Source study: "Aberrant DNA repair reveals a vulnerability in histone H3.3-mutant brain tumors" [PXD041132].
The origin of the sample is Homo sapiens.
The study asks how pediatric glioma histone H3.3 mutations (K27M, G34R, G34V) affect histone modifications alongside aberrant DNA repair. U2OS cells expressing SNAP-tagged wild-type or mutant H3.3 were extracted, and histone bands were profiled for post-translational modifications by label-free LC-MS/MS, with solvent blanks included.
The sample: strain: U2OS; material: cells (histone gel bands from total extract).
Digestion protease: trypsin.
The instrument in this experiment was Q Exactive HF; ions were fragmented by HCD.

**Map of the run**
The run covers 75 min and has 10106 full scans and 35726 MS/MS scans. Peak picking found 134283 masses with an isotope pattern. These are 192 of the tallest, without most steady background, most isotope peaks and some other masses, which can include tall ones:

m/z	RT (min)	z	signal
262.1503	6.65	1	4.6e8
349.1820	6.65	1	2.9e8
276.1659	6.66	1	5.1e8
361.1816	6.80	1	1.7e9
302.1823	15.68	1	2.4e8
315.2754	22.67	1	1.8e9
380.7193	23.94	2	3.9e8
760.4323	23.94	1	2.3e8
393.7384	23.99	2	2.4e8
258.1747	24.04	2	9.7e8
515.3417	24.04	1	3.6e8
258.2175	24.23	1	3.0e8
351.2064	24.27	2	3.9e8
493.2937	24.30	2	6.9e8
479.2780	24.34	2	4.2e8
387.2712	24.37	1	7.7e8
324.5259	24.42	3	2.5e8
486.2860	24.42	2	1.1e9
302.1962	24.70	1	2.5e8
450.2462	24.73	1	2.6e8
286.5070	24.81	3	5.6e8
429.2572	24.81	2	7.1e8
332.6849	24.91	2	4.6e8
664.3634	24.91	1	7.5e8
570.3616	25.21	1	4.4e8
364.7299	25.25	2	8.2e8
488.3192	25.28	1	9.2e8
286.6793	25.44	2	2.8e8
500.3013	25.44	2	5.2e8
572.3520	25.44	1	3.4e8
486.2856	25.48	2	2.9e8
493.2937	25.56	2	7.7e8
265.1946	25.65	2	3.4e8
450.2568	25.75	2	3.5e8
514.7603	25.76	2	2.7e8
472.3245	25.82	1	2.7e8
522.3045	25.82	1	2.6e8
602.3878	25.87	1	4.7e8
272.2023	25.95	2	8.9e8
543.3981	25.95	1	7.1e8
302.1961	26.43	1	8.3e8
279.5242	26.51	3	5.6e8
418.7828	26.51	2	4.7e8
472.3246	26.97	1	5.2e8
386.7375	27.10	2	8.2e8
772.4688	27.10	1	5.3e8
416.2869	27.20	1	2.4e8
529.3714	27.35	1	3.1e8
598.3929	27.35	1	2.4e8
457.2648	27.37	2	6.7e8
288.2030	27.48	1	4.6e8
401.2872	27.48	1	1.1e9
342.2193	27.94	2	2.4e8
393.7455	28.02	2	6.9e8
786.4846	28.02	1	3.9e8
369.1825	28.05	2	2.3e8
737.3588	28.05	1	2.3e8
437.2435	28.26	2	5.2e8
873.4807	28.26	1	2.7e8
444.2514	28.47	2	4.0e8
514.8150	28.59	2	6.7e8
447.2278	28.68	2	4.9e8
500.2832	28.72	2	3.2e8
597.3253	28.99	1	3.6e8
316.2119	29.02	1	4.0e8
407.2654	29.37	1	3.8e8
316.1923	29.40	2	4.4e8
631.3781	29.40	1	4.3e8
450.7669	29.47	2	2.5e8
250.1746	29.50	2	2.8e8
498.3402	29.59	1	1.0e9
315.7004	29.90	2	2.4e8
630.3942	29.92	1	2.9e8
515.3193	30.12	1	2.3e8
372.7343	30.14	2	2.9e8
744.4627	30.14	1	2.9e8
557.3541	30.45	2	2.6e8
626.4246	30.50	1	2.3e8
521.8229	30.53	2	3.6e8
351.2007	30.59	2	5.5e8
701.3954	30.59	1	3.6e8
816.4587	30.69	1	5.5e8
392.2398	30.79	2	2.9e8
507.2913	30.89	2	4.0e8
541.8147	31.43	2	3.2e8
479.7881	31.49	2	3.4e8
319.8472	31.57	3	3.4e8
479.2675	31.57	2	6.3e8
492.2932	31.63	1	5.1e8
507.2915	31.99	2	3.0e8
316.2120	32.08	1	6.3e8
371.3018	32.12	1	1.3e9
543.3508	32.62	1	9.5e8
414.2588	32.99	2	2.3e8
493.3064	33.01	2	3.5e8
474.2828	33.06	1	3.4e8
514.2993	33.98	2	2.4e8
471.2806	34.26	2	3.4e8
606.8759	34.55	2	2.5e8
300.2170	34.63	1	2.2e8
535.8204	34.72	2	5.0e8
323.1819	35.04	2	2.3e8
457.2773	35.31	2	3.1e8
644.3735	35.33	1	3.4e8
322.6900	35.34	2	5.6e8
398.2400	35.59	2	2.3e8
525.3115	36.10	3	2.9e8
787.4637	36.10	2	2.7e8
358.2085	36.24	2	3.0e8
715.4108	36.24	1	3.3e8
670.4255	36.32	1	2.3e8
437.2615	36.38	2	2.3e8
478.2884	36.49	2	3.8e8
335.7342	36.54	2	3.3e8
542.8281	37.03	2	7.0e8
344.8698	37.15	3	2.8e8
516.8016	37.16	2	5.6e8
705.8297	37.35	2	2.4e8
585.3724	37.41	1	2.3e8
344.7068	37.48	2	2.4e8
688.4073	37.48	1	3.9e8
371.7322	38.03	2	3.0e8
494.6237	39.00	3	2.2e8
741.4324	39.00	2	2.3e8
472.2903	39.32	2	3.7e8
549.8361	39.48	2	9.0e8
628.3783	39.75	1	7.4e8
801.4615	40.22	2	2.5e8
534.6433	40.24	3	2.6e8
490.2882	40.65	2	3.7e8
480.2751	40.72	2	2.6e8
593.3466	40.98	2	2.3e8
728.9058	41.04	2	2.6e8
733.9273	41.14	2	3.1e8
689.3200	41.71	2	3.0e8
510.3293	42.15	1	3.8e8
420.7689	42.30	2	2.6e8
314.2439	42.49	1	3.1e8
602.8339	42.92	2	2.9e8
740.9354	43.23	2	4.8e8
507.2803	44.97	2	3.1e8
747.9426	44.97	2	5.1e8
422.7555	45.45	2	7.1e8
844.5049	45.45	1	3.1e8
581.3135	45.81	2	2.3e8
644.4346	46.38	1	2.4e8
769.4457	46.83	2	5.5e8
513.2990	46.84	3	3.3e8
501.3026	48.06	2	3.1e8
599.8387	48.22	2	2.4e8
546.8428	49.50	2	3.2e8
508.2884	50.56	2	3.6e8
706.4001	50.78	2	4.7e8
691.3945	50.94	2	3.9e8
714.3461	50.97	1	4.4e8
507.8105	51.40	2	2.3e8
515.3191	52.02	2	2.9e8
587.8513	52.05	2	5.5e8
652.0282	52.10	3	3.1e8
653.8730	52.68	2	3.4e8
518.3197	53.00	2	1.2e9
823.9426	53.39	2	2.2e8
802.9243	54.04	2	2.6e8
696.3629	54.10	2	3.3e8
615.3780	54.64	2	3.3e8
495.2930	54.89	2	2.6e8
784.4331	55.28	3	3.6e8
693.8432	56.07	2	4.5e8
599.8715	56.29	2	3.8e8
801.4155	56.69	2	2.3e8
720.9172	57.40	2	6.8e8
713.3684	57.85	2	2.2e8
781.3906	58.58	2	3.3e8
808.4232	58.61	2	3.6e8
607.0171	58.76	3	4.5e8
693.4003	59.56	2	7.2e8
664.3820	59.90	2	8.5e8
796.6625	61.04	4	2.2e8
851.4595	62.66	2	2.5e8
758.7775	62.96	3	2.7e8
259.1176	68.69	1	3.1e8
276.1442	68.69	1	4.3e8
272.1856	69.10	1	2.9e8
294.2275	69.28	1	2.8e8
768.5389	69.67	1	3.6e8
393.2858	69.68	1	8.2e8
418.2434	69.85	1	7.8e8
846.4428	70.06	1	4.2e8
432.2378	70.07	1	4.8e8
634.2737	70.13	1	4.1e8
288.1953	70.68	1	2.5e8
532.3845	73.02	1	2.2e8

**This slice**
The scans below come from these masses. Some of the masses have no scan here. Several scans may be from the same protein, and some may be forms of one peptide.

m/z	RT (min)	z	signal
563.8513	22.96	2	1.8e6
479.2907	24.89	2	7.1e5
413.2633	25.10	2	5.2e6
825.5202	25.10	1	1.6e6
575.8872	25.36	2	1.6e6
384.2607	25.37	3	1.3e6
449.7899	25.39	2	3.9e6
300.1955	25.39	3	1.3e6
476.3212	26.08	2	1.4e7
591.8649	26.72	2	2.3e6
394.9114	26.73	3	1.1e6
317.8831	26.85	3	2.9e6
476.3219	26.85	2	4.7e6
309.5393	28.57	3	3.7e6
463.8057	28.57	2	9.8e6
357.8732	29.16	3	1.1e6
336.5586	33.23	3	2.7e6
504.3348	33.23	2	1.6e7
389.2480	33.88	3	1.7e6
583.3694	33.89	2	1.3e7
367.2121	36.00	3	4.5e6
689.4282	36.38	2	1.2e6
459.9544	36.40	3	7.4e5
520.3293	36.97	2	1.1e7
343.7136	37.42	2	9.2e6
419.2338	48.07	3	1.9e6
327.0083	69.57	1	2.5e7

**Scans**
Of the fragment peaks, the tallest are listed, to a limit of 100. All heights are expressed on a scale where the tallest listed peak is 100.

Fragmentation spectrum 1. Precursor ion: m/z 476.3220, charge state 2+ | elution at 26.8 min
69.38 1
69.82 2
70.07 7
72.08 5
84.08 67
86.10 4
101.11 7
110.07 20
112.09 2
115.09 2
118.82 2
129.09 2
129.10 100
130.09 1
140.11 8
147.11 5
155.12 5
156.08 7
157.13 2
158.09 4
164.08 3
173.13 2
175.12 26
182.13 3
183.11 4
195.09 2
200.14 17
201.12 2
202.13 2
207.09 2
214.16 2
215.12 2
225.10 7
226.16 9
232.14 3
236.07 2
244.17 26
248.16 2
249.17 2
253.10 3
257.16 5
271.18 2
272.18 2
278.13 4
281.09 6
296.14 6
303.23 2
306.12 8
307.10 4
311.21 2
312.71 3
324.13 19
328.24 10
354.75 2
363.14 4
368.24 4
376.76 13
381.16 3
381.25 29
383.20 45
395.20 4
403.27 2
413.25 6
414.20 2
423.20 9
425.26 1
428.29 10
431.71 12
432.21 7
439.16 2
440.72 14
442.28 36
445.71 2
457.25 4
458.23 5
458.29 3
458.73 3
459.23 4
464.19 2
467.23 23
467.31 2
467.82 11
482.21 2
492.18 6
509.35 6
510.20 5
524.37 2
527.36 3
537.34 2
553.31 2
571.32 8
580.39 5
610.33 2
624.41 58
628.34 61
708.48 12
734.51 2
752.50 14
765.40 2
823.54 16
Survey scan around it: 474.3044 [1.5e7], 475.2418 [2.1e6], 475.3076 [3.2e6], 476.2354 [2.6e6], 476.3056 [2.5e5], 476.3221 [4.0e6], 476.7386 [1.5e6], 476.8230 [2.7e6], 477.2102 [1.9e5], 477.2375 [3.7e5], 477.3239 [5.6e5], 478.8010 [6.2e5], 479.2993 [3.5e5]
Ion assignments: 70.07 imm. P | 72.08 imm. V | 84.08 imm. K-NH3 | 101.11 a1 | 129.10 y1-H2O | 130.09 y1-NH3 | 147.11 y1 | 182.13 b2-H2O | 183.11 b2-NH3 | 200.14 b2 | 226.16 y2-H2O | 244.17 y2 | 311.21 b3-NH3 | 312.71 y5++ | 328.24 b3 | 354.75 b6++ | 368.24 y6-NH3++ | 376.76 y6++ | 381.25 int(PVK[+56.0262]) | 403.27 b7++ | 428.29 y3 | 509.35 y4-H2O | 527.36 y4 | 624.41 y5 | 708.48 b6 | 752.50 y6 | 823.54 y7
Peptide: KAKPVK[+56.0262]PK (0.90)
Protein: Histone H1.0 (H1-0, P07305)

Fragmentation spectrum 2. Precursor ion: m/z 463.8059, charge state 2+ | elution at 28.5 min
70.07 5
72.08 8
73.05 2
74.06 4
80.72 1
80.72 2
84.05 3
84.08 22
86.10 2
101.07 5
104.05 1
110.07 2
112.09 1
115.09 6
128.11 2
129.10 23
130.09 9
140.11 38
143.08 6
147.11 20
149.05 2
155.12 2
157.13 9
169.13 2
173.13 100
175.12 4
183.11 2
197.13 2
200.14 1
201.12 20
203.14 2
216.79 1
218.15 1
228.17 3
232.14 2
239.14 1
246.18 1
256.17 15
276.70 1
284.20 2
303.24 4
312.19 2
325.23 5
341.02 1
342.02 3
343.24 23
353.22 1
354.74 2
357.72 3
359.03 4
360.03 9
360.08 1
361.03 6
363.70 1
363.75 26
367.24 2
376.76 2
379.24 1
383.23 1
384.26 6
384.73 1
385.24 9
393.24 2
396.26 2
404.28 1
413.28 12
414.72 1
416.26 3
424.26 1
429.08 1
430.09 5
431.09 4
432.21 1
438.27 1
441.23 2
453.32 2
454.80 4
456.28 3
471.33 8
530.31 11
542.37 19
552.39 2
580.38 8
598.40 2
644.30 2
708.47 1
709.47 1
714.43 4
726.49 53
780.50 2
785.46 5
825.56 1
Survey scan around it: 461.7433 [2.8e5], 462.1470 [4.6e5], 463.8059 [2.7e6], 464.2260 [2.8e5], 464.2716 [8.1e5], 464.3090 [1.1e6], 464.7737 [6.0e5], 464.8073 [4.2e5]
Ion assignments: 70.07 imm. P | 72.08 imm. V | 74.06 a1 | 84.08 imm. K-NH3 | 129.10 y1-H2O | 130.09 y1-NH3 | 147.11 y1 | 169.13 int(PV-CO) | 173.13 a2 | 183.11 b2-H2O | 197.13 int(PV) | 200.14 int(AK) | 201.12 b2 | 228.17 y2-H2O | 246.18 y2 | 256.17 int(K[+56.0262]A) | 284.20 int(VK[+56.0262]) | 325.23 y3-H2O | 343.24 y3 | 363.75 y6++ | 367.24 b3-H2O | 384.26 int(K[+56.0262]AK) | 385.24 b3 | 396.26 int(AKPV) | 413.28 y7++ | 438.27 b4-H2O | 453.32 y4-H2O | 454.80 precursor-H2O++ | 456.28 b4 | 471.33 y4 | 542.37 y5 | 726.49 y6 | 780.50 b7 | 825.56 y7
Peptide: TVK[+56.0262]AKPVK (0.90)
Protein: Histone H1.0 (H1-0, P07305)

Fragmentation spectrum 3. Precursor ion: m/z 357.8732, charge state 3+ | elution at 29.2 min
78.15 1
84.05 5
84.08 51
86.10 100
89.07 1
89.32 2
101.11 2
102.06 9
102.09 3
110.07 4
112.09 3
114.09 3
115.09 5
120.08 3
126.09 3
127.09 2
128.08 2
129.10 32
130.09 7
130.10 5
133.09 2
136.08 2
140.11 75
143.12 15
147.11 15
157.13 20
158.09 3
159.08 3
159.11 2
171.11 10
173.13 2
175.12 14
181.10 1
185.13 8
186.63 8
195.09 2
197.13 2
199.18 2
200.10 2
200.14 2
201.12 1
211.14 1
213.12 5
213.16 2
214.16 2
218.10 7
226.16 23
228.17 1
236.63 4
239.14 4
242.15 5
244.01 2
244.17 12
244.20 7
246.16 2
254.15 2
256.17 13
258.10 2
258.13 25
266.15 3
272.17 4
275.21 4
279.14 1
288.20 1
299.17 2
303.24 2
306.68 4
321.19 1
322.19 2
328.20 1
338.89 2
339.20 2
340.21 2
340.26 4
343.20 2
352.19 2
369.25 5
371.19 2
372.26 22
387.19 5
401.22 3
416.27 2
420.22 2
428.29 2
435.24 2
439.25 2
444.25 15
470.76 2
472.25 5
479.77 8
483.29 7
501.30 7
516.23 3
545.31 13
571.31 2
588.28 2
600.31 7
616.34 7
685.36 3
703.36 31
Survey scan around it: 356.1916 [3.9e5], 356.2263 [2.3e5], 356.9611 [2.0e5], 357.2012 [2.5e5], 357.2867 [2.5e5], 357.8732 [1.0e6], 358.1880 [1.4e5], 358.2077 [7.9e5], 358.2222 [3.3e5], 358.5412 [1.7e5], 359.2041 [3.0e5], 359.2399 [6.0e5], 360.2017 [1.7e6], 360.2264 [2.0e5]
Ion assignments: 84.05 imm. E-H2O | 84.08 imm. K-NH3 | 86.10 imm. L/I | 101.11 imm. K | 102.06 imm. E | 129.10 y1-H2O | 130.09 y1-NH3 | 147.11 y1 | 157.13 a2 | 185.13 b2 | 186.63 y3++ | 242.15 y4-H2O++ | 275.21 y2 | 343.20 int(AK[+56.0262]S) | 352.19 y6++ | 369.25 b3 | 372.26 y3 | 387.19 int(K[+56.0262]SD) | 435.24 y7-H2O++ | 444.25 y7++ | 470.76 y8-H2O++ | 479.77 y8++ | 483.29 y4-H2O | 501.30 y4 | 516.23 int(K[+56.0262]SDE) | 571.31 b5 | 616.34 y5 | 685.36 y6-H2O | 703.36 y6
Peptide: LAK[+56.0262]SDEPKK (0.90)
Protein: Histone H1.0 (H1-0, P07305)

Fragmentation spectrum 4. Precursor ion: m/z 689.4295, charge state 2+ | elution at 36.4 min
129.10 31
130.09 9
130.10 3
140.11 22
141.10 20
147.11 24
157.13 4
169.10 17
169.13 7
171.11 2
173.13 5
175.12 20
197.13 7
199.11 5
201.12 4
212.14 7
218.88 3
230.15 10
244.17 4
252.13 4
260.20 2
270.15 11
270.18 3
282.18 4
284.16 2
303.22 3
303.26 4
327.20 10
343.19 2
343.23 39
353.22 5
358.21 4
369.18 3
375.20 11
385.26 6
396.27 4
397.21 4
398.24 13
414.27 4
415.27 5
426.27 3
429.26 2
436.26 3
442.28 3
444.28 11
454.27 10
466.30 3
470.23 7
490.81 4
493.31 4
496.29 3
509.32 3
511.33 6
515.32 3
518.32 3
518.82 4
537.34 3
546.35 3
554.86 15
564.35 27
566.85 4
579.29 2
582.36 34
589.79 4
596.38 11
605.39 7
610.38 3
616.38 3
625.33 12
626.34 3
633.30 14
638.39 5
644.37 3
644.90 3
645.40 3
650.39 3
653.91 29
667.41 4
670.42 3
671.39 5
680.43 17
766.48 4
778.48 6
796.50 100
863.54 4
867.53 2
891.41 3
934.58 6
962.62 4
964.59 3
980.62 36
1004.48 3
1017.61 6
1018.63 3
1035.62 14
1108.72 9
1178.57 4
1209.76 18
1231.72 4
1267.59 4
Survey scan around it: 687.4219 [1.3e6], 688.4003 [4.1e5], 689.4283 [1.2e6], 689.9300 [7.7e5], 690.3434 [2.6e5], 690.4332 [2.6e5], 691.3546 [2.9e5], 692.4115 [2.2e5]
Ion assignments: 129.10 y1-H2O | 130.09 y1-NH3 | 141.10 a2 | 147.11 y1 | 169.10 b2 | 169.13 int(PV-CO) | 171.11 int(PT-CO) | 197.13 int(PV) | 199.11 int(PT) | 212.14 int(TK-H2O) | 230.15 int(TK) | 252.13 b3-H2O | 270.15 b3 | 282.18 int(K[+56.0262]P) | 327.20 int(PTK) | 343.23 y3 | 353.22 int(PK[+56.0262]A) | 396.27 int(TKK[+56.0262]-H2O) | 398.24 b4 | 414.27 int(TKK[+56.0262]) | 426.27 y4-H2O | 444.28 y4 | 454.27 int(PK[+56.0262]AT) | 490.81 y8++ | 509.32 b9-H2O++ | 511.33 int(PTKK[+56.0262]) | 515.32 y5 | 518.32 b9++ | 518.82 b9++ isotope | 537.34 int(K[+56.0262]PK[+56.0262]A) | 546.35 y9-NH3++ | 554.86 y9++ | 564.35 b5-H2O | 566.85 b10++ | 582.36 b5 | 596.38 y10-H2O++ | 605.39 y10++ | 616.38 b11++ | 644.90 y11-H2O++ | 645.40 y11-NH3++ | 650.39 int(PK[+56.0262]ATPV) | 653.91 y11++ | 680.43 precursor-H2O++ | 778.48 y7-H2O | 796.50 y7 | 863.54 b7 | 934.58 b8 | 962.62 y8-H2O | 980.62 y8 | 1017.61 b9-H2O | 1035.62 b9 | 1108.72 y9 | 1209.76 y10
Peptide: APTKK[+56.0262]PK[+56.0262]ATPVK (0.90)
Protein: Histone H1.0 (H1-0, P07305)

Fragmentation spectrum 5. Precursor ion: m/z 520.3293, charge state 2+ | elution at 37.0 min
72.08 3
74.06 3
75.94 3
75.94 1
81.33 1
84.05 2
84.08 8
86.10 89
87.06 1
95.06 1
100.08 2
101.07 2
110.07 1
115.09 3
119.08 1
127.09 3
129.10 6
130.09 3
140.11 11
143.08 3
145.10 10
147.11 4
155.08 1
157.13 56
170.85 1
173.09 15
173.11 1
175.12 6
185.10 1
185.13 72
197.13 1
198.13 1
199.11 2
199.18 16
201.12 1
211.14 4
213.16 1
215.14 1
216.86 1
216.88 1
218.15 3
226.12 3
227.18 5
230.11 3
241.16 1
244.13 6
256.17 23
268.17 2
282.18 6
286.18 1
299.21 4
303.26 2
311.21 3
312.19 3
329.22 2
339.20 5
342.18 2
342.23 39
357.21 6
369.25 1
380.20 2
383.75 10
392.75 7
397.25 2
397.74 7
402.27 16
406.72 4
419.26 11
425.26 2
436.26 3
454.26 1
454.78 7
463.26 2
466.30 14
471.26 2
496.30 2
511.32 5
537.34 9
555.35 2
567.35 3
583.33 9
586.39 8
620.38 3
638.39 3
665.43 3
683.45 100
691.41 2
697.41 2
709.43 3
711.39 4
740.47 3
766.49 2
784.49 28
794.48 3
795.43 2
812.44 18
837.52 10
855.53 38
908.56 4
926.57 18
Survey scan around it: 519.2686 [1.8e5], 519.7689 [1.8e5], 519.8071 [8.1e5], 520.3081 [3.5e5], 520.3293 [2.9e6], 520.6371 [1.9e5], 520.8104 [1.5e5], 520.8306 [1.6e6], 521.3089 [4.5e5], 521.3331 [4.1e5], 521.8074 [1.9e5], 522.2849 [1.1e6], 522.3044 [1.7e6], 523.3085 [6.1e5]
Ion assignments: 74.06 imm. T | 84.08 imm. K-NH3 | 86.10 imm. L/I | 115.09 int(AA-CO) | 129.10 y1-H2O | 130.09 y1-NH3 | 143.08 int(AA) | 145.10 int(AT-CO) | 147.11 y1 | 155.08 int(AT-H2O) | 157.13 a2 | 173.09 int(AT) | 185.13 b2 | 199.11 int(TP) | 201.12 y2-NH3 | 218.15 y2 | 226.12 int(AAT-H2O) | 244.13 int(AAT) | 256.17 b3 | 282.18 int(PK[+56.0262]) | 329.22 a4 | 339.20 b4-H2O | 342.23 y5++ | 357.21 b4 | 369.25 int(K[+56.0262]K[+56.0262]) | 383.75 y6-H2O++ | 392.75 y6++ | 402.27 y3 | 419.26 y7-H2O++ | 436.26 b5-H2O | 454.26 b5 | 454.78 y8-H2O++ | 466.30 int(PK[+56.0262]K[+56.0262]) | 511.32 precursor-H2O++ | 537.34 int(PK[+56.0262]K[+56.0262]A) | 567.35 int(TPK[+56.0262]K[+56.0262]) | 586.39 y4 | 620.38 b6-H2O | 638.39 b6 | 683.45 y5 | 766.49 y6-H2O | 784.49 y6 | 837.52 y7-H2O | 855.53 y7 | 908.56 y8-H2O | 926.57 y8
Peptide: LAATPK[+56.0262]K[+56.0262]AK (0.90)
Protein: Histone H1.0 (H1-0, P07305)

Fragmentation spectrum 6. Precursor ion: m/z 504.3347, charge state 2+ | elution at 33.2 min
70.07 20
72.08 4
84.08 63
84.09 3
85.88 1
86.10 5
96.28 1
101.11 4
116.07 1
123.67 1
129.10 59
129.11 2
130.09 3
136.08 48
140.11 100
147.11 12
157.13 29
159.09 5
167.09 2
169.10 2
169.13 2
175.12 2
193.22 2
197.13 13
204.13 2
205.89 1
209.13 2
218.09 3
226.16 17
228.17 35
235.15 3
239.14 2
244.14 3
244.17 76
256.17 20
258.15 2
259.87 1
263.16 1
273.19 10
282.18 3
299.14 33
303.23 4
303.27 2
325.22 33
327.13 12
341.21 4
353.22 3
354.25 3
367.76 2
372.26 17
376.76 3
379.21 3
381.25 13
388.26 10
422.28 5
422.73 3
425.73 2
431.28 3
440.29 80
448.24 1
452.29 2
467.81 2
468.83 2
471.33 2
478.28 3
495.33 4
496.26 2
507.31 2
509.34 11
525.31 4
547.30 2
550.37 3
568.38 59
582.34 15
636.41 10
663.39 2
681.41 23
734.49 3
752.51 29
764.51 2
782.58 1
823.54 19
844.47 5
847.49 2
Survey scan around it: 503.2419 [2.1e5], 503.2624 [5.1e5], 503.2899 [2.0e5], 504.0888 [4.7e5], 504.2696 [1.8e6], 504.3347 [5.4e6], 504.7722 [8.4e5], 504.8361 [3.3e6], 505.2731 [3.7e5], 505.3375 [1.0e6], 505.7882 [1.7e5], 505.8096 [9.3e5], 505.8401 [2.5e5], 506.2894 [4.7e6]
Relative to scan 1, the neutral mass is about 56.03 Da heavier. Recurring here: scan 1's y1, y2, y6, y6++ and y7. Shifted by that mass, divided by the ion's charge: that scan's b2 to 256.17, b7++ to 431.28.
Ion assignments: 70.07 imm. P | 72.08 imm. V | 84.08 imm. K-NH3 | 101.11 imm. K | 129.10 y1-H2O | 130.09 y1-NH3 | 147.11 y1 | 157.13 a1 | 169.13 int(PV-CO) | 197.13 int(PV) | 226.16 y2-H2O | 228.17 a2 | 239.14 b2-NH3 | 244.17 y2 | 256.17 b2 | 282.18 int(K[+56.0262]P) | 325.22 int(PVK) | 353.22 int(AK[+56.0262]P) | 354.25 y3-H2O | 372.26 y3 | 376.76 y6++ | 381.25 int(K[+56.0262]PV) | 422.28 b3-H2O | 431.28 b7++ | 440.29 b3 | 452.29 int(AK[+56.0262]PV) | 471.33 y4 | 495.33 precursor-H2O++ | 509.34 int(K[+56.0262]PVK) | 568.38 y5 | 636.41 b5 | 752.51 y6 | 823.54 y7
Peptide: K[+56.0262]AK[+56.0262]PVKPK (0.85)
Protein: Histone H1.0 (H1-0, P07305)

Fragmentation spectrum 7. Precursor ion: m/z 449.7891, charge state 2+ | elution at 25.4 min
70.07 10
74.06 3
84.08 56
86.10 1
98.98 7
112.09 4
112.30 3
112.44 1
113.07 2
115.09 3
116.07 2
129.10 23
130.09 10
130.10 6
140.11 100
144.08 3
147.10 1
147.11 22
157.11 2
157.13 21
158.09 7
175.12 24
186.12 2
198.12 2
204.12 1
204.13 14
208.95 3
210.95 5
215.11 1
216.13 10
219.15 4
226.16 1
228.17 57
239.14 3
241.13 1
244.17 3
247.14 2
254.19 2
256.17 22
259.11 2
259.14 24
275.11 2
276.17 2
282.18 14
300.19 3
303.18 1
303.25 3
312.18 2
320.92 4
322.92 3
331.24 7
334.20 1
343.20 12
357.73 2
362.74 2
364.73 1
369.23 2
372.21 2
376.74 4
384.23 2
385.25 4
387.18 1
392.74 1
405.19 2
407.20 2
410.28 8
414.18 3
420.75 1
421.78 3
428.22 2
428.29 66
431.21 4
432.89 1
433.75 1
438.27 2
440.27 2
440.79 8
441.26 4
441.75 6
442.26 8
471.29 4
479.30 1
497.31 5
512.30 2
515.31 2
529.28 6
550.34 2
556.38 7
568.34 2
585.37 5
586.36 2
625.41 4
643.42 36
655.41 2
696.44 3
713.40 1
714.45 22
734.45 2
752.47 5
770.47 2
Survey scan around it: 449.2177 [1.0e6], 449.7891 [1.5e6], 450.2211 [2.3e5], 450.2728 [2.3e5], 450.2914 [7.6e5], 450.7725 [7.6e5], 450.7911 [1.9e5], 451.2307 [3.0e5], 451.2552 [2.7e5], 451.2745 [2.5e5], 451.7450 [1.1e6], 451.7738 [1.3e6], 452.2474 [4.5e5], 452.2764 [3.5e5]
Ion assignments: 70.07 imm. P | 84.08 imm. K-NH3 | 129.10 y1-H2O | 130.09 y1-NH3 | 147.11 y1 | 157.13 a1 | 198.12 int(SK-H2O) | 216.13 int(SK) | 226.16 int(KP) | 228.17 a2 | 239.14 b2-NH3 | 254.19 int(PK[+56.0262]-CO) | 256.17 b2 | 276.17 b5-NH3++ | 282.18 int(PK[+56.0262]) | 331.24 y2 | 343.20 b3 | 357.73 y6++ | 376.74 b6++ | 384.23 int(ASKP) | 410.28 y3-H2O | 428.29 y3 | 440.79 precursor-H2O++ | 471.29 b4 | 497.31 int(SKPK[+56.0262]) | 550.34 b5-H2O | 556.38 y4 | 568.34 b5 | 625.41 y5-H2O | 643.42 y5 | 696.44 y6-H2O | 714.45 y6 | 734.45 b6-H2O | 752.47 b6
Peptide: K[+56.0262]ASKPK[+56.0262]K (0.90)
Protein: Histone H1.0 (H1-0, P07305)

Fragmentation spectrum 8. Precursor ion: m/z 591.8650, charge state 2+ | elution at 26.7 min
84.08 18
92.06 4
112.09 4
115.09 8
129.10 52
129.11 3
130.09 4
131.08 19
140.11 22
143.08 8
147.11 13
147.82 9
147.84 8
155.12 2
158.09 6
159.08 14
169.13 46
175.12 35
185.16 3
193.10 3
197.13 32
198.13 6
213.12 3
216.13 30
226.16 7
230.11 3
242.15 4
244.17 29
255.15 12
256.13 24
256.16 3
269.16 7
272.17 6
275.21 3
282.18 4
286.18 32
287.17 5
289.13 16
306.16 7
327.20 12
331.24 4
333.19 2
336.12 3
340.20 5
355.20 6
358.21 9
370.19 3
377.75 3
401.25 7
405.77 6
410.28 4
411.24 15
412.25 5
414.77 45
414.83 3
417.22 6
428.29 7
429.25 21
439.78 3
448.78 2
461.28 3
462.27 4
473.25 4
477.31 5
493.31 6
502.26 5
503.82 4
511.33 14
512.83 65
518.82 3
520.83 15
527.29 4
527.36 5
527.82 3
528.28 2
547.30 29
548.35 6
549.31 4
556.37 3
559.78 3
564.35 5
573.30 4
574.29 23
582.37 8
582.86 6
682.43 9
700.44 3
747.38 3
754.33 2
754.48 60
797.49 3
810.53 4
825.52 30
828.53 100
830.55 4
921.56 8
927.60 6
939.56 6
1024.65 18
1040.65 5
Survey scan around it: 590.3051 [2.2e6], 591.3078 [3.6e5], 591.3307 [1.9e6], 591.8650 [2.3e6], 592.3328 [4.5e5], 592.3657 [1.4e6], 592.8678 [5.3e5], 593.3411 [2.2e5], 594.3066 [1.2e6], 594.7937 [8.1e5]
Ion assignments: 84.08 imm. K-NH3 | 115.09 a2 | 129.10 y1-H2O | 130.09 y1-NH3 | 143.08 b2 | 147.11 y1 | 226.16 y2-H2O | 230.11 b3 | 244.17 y2 | 269.16 int(ASK-H2O) | 287.17 int(ASK) | 327.20 int(PTK) | 340.20 b4-H2O | 358.21 b4 | 377.75 y6++ | 401.25 a5 | 410.28 y3-H2O | 411.24 b5-H2O | 428.29 y3 | 429.25 b5 | 461.28 b9-H2O++ | 477.31 y8++ | 511.33 int(PTKK[+56.0262]) | 520.83 y9++ | 582.86 precursor-H2O++ | 754.48 y6 | 825.52 y7 | 921.56 b9-H2O | 939.56 b9 | 1040.65 y9
Peptide: AASKAPTKK[+56.0262]PK (0.90)
Protein: Histone H1.0 (H1-0, P07305)

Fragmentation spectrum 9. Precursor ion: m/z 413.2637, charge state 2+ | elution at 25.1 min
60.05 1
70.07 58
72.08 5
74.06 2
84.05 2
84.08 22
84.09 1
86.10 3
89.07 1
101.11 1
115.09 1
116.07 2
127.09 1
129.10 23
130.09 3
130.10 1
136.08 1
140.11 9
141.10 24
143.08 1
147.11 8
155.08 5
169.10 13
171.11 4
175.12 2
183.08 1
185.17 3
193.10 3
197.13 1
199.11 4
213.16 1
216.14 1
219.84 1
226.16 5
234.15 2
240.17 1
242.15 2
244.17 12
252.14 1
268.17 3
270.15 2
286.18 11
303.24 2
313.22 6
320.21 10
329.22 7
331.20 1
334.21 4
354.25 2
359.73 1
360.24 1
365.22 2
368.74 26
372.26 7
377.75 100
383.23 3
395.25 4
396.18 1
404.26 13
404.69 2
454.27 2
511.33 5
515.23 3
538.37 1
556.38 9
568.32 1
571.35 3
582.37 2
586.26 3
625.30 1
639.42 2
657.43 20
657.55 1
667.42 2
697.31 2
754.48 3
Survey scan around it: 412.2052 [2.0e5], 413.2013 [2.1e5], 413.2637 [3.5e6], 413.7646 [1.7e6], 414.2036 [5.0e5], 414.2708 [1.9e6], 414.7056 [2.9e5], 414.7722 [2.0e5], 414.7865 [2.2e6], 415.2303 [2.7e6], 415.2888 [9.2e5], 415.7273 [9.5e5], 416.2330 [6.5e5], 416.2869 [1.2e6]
Against scan 8, the neutral mass is about 357.20 Da lighter. Shared peaks include that scan's y1, y2, y6 and y6++. Shifted by that mass: that scan's b9 to 582.37 (b5 here).
Ion assignments: 70.07 imm. P | 74.06 imm. T | 84.08 imm. K-NH3 | 101.11 imm. K | 129.10 y1-H2O | 130.09 y1-NH3 | 141.10 a2 | 147.11 y1 | 169.10 b2 | 171.11 int(PT-CO) | 199.11 int(PT) | 226.16 y2-H2O | 242.15 a3 | 244.17 y2 | 252.14 b3-H2O | 268.17 int(TK[+56.0262]-H2O) | 270.15 b3 | 286.18 int(TK[+56.0262]) | 313.22 int(K[+56.0262]K) | 320.21 y5-H2O++ | 329.22 y5++ | 354.25 y3-H2O | 365.22 int(PTK[+56.0262]-H2O) | 368.74 y6-H2O++ | 372.26 y3 | 377.75 y6++ | 383.23 int(PTK[+56.0262]) | 404.26 precursor-H2O++ | 454.27 b4 | 511.33 int(PTK[+56.0262]K) | 538.37 y4-H2O | 556.38 y4 | 582.37 b5 | 639.42 y5-H2O | 657.43 y5 | 754.48 y6
Peptide: APTK[+56.0262]KPK (0.90)
Protein: Histone H1.0 (H1-0, P07305)

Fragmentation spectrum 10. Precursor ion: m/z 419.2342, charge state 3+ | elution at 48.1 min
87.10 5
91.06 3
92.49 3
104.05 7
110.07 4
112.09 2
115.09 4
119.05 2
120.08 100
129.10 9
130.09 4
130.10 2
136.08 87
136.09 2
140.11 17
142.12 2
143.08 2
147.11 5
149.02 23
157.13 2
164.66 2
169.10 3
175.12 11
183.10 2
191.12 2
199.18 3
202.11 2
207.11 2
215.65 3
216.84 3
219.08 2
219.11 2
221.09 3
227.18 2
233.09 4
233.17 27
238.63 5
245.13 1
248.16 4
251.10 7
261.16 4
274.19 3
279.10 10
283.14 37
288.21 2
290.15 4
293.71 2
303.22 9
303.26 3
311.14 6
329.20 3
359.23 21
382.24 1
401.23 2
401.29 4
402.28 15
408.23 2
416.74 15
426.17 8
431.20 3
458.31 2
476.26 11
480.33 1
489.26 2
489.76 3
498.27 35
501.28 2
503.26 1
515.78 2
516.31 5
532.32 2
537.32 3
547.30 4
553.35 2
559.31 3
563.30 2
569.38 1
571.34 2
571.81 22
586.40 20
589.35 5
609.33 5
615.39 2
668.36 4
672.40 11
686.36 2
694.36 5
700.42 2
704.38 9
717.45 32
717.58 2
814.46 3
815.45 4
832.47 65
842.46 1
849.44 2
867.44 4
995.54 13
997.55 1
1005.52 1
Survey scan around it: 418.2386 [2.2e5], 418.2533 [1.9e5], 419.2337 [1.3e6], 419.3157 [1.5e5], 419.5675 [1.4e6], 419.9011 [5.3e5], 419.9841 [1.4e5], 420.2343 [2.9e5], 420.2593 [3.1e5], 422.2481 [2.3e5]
Ion assignments: 104.05 imm. M | 112.09 imm. R-NH3 | 120.08 imm. F | 129.10 y1-H2O | 130.09 y1-NH3 | 136.08 imm. Y | 147.11 y1 | 233.17 a2 | 251.10 int(YD-CO) | 261.16 b2 | 279.10 int(YD) | 283.14 int(FY-CO) | 293.71 y4++ | 303.22 y2 | 311.14 int(FY) | 359.23 y5++ | 402.28 y3 | 408.23 y6-NH3++ | 416.74 y6++ | 426.17 int(FYD) | 431.20 int(DMK[+56.0262]) | 489.26 y7-H2O++ | 489.76 y7-NH3++ | 498.27 y7++ | 569.38 y4-NH3 | 571.34 int(MK[+56.0262]VR) | 571.81 y8++ | 586.40 y4 | 700.42 y5-NH3 | 717.45 y5 | 814.46 y6-H2O | 815.45 y6-NH3 | 832.47 y6 | 995.54 y7
Peptide: IFYDMK[+56.0262]VRK (0.90)
Protein: Destrin (DSTN, P60981)

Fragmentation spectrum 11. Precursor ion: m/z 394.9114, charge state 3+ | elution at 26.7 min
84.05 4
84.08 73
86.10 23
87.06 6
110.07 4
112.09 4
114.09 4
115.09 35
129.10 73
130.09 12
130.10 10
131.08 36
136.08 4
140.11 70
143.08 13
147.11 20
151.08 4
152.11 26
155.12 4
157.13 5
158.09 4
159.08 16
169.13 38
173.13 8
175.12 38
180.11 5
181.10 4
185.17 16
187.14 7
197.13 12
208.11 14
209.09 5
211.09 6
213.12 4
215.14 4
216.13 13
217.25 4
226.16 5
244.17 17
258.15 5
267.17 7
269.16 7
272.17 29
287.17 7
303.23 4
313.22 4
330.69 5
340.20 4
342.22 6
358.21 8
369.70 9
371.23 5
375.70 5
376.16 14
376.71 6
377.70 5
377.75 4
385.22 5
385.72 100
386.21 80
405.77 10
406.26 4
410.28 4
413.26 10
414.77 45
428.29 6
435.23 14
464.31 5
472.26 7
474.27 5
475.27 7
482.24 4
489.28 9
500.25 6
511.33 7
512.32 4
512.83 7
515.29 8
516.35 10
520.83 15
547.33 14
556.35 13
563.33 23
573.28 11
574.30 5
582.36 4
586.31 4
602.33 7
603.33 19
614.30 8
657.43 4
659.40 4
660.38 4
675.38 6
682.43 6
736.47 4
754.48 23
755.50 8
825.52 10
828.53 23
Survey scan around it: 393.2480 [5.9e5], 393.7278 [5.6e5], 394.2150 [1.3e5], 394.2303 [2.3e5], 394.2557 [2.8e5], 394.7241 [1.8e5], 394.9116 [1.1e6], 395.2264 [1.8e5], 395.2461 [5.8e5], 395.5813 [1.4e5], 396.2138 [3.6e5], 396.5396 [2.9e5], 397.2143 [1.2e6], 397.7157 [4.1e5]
The same neutral mass as scan 8, at another charge and at about the same time. Recurring here: that scan's b4, y1, y2, y3, y6, y6++, y7 and y9++.
Ion assignments: 84.08 imm. K-NH3 | 115.09 a2 | 129.10 y1-H2O | 130.09 y1-NH3 | 143.08 b2 | 147.11 y1 | 226.16 y2-H2O | 244.17 y2 | 340.20 b4-H2O | 358.21 b4 | 371.23 y10+++ | 377.75 y6++ | 410.28 y3-H2O | 413.26 y7++ | 428.29 y3 | 520.83 y9++ | 556.35 y10++ | 657.43 y5 | 736.47 y6-H2O | 754.48 y6 | 825.52 y7
Peptide: AASKAPTKK[+56.0262]PK (0.75)
Protein: Histone H1.0 (H1-0, P07305), if the peptide is right

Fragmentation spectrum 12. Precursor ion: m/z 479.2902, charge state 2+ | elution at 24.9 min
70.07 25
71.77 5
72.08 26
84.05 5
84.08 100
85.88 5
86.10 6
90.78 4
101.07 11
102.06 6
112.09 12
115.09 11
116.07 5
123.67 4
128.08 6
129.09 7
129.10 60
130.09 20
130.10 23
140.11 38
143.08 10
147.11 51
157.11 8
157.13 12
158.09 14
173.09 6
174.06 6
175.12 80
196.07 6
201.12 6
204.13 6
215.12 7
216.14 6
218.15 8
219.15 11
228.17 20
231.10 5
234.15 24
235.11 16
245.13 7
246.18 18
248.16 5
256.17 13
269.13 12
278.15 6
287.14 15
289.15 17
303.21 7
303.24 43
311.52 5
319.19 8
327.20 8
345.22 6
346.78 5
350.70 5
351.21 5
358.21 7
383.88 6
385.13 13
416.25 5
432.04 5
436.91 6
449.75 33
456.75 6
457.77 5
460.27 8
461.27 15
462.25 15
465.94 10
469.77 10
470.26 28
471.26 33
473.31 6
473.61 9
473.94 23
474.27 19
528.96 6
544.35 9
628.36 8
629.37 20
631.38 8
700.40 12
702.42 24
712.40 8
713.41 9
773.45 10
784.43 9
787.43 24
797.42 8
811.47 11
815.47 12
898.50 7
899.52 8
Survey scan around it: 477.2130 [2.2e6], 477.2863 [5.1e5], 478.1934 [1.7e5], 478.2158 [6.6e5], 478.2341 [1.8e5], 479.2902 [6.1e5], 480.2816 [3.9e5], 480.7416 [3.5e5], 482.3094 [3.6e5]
Ion assignments: 70.07 imm. P | 84.08 imm. K-NH3 | 129.10 y1-H2O | 130.09 y1-NH3 | 147.11 y1 | 157.13 a1 | 228.17 a2 | 248.16 y2 | 256.17 b2 | 327.20 b3 | 345.22 y3 | 416.25 y4 | 544.35 y5 | 631.38 y6 | 702.42 y7 | 773.45 y8 | 811.47 b8
Peptide: K[+56.0262]AASKAPTK (0.90)
Protein: Histone H1.0 (H1-0, P07305)

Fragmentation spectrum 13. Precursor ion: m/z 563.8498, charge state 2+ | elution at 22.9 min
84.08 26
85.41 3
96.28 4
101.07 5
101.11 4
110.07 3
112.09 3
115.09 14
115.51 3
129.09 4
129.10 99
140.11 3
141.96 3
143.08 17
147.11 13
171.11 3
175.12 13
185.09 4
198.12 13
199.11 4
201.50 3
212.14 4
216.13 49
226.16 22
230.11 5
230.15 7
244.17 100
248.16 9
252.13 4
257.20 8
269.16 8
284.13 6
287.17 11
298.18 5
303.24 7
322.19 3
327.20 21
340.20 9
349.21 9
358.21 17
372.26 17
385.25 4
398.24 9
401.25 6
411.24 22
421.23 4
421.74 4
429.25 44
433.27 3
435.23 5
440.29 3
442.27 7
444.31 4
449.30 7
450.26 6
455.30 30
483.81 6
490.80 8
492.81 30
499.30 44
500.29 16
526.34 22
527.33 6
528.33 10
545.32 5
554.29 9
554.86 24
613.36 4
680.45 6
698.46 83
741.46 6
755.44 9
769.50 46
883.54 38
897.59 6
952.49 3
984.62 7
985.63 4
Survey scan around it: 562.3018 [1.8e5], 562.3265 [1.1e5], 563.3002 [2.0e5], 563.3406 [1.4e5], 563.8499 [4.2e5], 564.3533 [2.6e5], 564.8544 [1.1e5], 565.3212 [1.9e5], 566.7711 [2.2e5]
Compared with scan 8, this peptide measures about 56.03 Da lighter. Recurring here: scan 8's b2, b3, b4, b5, y1 and y2. Moved by the same mass, divided by the ion's charge: that scan's b9 to 883.54, y3 to 372.26, y6 to 698.46, y7 to 769.50, y8++ to 449.30.
Ion assignments: 84.08 imm. K-NH3 | 101.11 imm. K | 115.09 a2 | 129.10 y1-H2O | 143.08 b2 | 147.11 y1 | 171.11 int(PT-CO) | 198.12 int(SK-H2O) | 199.11 int(PT) | 212.14 int(TK-H2O) | 216.13 int(SK) | 226.16 y2-H2O | 230.11 b3 | 230.15 int(TK) | 244.17 y2 | 257.20 int(KK) | 269.16 int(ASK-H2O) | 287.17 int(ASK) | 327.20 int(PTK) | 340.20 b4-H2O | 358.21 b4 | 372.26 y3 | 385.25 y7++ | 398.24 int(KAPT) | 401.25 a5 | 411.24 b5-H2O | 429.25 b5 | 433.27 b9-H2O++ | 440.29 y8-H2O++ | 442.27 b9++ | 449.30 y8++ | 455.30 int(PTKK) | 483.81 y9-H2O++ | 490.80 b10++ | 492.81 y9++ | 528.33 y10++ | 680.45 y6-H2O | 698.46 y6 | 755.44 b8 | 769.50 y7 | 883.54 b9 | 897.59 y8 | 984.62 y9
Peptide: AASKAPTKKPK (0.99)
Protein: Histone H1.0 (H1-0, P07305)

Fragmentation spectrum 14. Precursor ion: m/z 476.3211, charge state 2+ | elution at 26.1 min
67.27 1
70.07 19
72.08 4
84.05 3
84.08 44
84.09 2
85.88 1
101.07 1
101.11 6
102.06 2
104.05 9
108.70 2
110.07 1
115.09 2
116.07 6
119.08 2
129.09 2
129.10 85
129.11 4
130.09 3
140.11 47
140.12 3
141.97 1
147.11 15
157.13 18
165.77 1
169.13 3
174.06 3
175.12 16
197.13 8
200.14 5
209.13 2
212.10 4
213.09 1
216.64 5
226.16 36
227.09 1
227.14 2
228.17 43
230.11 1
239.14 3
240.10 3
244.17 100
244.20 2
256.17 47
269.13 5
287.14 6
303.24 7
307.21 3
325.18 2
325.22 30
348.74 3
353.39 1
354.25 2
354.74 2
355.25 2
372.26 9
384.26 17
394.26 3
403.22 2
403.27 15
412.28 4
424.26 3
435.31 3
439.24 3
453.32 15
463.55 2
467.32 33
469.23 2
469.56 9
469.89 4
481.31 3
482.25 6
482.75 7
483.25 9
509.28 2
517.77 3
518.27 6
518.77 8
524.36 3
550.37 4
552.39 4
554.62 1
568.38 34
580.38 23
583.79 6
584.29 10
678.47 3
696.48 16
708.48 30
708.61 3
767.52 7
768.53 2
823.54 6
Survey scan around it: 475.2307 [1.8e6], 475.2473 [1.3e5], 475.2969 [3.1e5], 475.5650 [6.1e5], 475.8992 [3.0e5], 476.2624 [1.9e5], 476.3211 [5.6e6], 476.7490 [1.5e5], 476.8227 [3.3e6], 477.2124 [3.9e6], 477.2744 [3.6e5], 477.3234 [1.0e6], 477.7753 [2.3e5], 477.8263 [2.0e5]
Ion assignments: nothing assigned
Peptide: not identified

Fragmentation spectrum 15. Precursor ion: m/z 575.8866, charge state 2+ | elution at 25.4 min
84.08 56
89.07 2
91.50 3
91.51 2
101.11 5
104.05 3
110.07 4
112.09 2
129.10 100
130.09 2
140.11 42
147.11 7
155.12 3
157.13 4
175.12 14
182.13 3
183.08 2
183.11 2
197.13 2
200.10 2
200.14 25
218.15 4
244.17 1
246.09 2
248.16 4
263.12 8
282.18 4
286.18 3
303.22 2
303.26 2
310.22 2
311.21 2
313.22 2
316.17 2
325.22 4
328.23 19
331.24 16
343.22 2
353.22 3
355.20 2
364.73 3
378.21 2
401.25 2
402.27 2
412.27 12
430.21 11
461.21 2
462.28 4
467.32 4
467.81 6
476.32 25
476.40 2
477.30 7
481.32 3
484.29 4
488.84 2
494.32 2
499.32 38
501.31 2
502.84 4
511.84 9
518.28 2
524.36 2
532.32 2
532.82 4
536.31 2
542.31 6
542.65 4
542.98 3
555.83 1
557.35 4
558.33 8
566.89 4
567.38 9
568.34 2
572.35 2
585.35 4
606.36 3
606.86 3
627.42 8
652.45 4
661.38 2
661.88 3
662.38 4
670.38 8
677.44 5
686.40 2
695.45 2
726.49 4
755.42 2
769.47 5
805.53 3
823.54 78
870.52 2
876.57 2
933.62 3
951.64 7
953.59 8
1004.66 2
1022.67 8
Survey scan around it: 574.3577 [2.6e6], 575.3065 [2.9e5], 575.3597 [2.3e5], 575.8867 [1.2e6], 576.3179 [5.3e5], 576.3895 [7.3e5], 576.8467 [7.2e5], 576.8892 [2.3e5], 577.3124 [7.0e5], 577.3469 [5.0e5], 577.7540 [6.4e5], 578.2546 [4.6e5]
Relative to scan 1, this peptide measures about 199.13 Da heavier. Recurring here: that scan's b2, b3 and y1. Shifted by that mass, divided by the ion's charge: scan 1's b7++ to 502.84 (b9++ here), y3 to 627.42 (y5 here), y4 to 726.49 (y6 here), y5 to 823.54 (y7 here), y5++ to 412.27 (y7++ here).
Ion assignments: 84.08 imm. K-NH3 | 101.11 a1 | 129.10 y1-H2O | 130.09 y1-NH3 | 147.11 y1 | 182.13 b2-H2O | 183.11 b2-NH3 | 197.13 int(PV) | 200.14 b2 | 218.15 y2 | 282.18 int(PK[+56.0262]) | 310.22 b3-H2O | 311.21 b3-NH3 | 325.22 int(KPV) | 328.23 b3 | 353.22 int(PK[+56.0262]A) | 402.27 y3 | 412.27 y7++ | 467.32 b8++ | 467.81 y8-NH3++ | 476.32 y8++ | 481.32 y4-H2O | 494.32 b9-NH3++ | 499.32 y4 | 502.84 b9++ | 511.84 y9++ | 524.36 b5 | 566.89 precursor-H2O++ | 567.38 precursor-NH3++ | 627.42 y5 | 652.45 b6 | 677.44 int(PVKPK[+56.0262]A) | 726.49 y6 | 823.54 y7 | 933.62 b8 | 951.64 y8 | 1004.66 b9 | 1022.67 y9
Peptide: KAKPVKPK[+56.0262]AK (0.90)
Protein: Histone H1.0 (H1-0, P07305)

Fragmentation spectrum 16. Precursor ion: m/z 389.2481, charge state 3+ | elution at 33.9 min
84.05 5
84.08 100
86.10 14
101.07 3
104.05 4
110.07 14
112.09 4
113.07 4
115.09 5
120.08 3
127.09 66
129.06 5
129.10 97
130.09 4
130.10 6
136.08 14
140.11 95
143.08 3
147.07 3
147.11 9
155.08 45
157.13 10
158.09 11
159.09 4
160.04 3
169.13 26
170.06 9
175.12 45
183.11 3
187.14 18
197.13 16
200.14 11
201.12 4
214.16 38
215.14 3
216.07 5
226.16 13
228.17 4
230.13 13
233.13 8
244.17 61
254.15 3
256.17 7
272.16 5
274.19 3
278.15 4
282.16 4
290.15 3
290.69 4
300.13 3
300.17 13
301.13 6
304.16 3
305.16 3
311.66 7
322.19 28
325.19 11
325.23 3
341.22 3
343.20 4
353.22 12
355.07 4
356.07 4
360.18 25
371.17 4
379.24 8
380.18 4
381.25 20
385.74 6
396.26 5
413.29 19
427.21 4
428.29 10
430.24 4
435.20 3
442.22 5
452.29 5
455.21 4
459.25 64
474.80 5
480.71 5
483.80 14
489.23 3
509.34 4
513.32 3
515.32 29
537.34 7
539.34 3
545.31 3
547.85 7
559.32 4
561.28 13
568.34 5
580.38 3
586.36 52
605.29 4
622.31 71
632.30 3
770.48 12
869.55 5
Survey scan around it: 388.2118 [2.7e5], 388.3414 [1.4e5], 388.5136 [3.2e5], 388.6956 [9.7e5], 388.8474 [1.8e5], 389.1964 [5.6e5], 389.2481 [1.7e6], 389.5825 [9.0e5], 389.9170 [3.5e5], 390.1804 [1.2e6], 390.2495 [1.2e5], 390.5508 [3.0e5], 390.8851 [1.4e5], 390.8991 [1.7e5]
Ion assignments: 84.08 imm. K-NH3 | 129.10 y1-H2O | 130.09 y1-NH3 | 147.11 y1 | 183.11 b2-NH3 | 200.14 b2 | 226.16 y2-H2O | 244.17 y2 | 290.69 b5++ | 379.24 b4-NH3 | 385.74 y6++ | 396.26 b4 | 428.29 y3 | 474.80 y8-H2O++ | 483.80 y8++ | 515.32 y4 | 539.34 y9-NH3++ | 547.85 y9++ | 568.34 y5-H2O | 580.38 b5 | 586.36 y5 | 770.48 y6 | 869.55 y7
Peptide: AKPVK[+56.0262]ASK[+56.0262]PK (0.90)
Protein: Histone H1.0 (H1-0, P07305)

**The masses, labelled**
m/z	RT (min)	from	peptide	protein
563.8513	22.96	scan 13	AASKAPTKKPK	H1-0
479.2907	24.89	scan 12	K[+56.0262]AASKAPTK	H1-0
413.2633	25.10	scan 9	APTK[+56.0262]KPK	H1-0
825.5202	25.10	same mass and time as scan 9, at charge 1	APTK[+56.0262]KPK	H1-0
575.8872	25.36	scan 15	KAKPVKPK[+56.0262]AK	H1-0
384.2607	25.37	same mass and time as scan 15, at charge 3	KAKPVKPK[+56.0262]AK	H1-0
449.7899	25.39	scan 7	K[+56.0262]ASKPK[+56.0262]K	H1-0
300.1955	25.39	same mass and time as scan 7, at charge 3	K[+56.0262]ASKPK[+56.0262]K	H1-0
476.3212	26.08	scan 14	unlabelled	-
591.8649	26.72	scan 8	AASKAPTKK[+56.0262]PK	H1-0
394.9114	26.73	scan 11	AASKAPTKK[+56.0262]PK (uncertain)	H1-0, if the peptide is right
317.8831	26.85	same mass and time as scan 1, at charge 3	KAKPVK[+56.0262]PK	H1-0
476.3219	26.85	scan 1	KAKPVK[+56.0262]PK	H1-0
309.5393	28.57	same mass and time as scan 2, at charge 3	TVK[+56.0262]AKPVK	H1-0
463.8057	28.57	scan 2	TVK[+56.0262]AKPVK	H1-0
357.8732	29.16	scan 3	LAK[+56.0262]SDEPKK	H1-0
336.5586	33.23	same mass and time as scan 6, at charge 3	K[+56.0262]AK[+56.0262]PVKPK	H1-0
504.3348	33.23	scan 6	K[+56.0262]AK[+56.0262]PVKPK	H1-0
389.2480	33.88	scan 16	AKPVK[+56.0262]ASK[+56.0262]PK	H1-0
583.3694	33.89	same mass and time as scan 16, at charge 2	AKPVK[+56.0262]ASK[+56.0262]PK	H1-0
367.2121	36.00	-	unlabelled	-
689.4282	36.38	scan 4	APTKK[+56.0262]PK[+56.0262]ATPVK	H1-0
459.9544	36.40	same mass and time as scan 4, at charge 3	APTKK[+56.0262]PK[+56.0262]ATPVK	H1-0
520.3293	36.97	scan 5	LAATPK[+56.0262]K[+56.0262]AK	H1-0
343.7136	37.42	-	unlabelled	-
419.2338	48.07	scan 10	IFYDMK[+56.0262]VRK	DSTN
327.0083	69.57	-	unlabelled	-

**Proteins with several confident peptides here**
- Scans 1, 2, 3, 4, 5, 6, 7, 8, 9, 12, 13, 15 and 16: 11 peptides of Histone H1.0 (H1-0, P07305). These scans cover residues 95-103, 122-144, 150-158 and 162-184 of its 194 residues. Scan 11 may belong here too.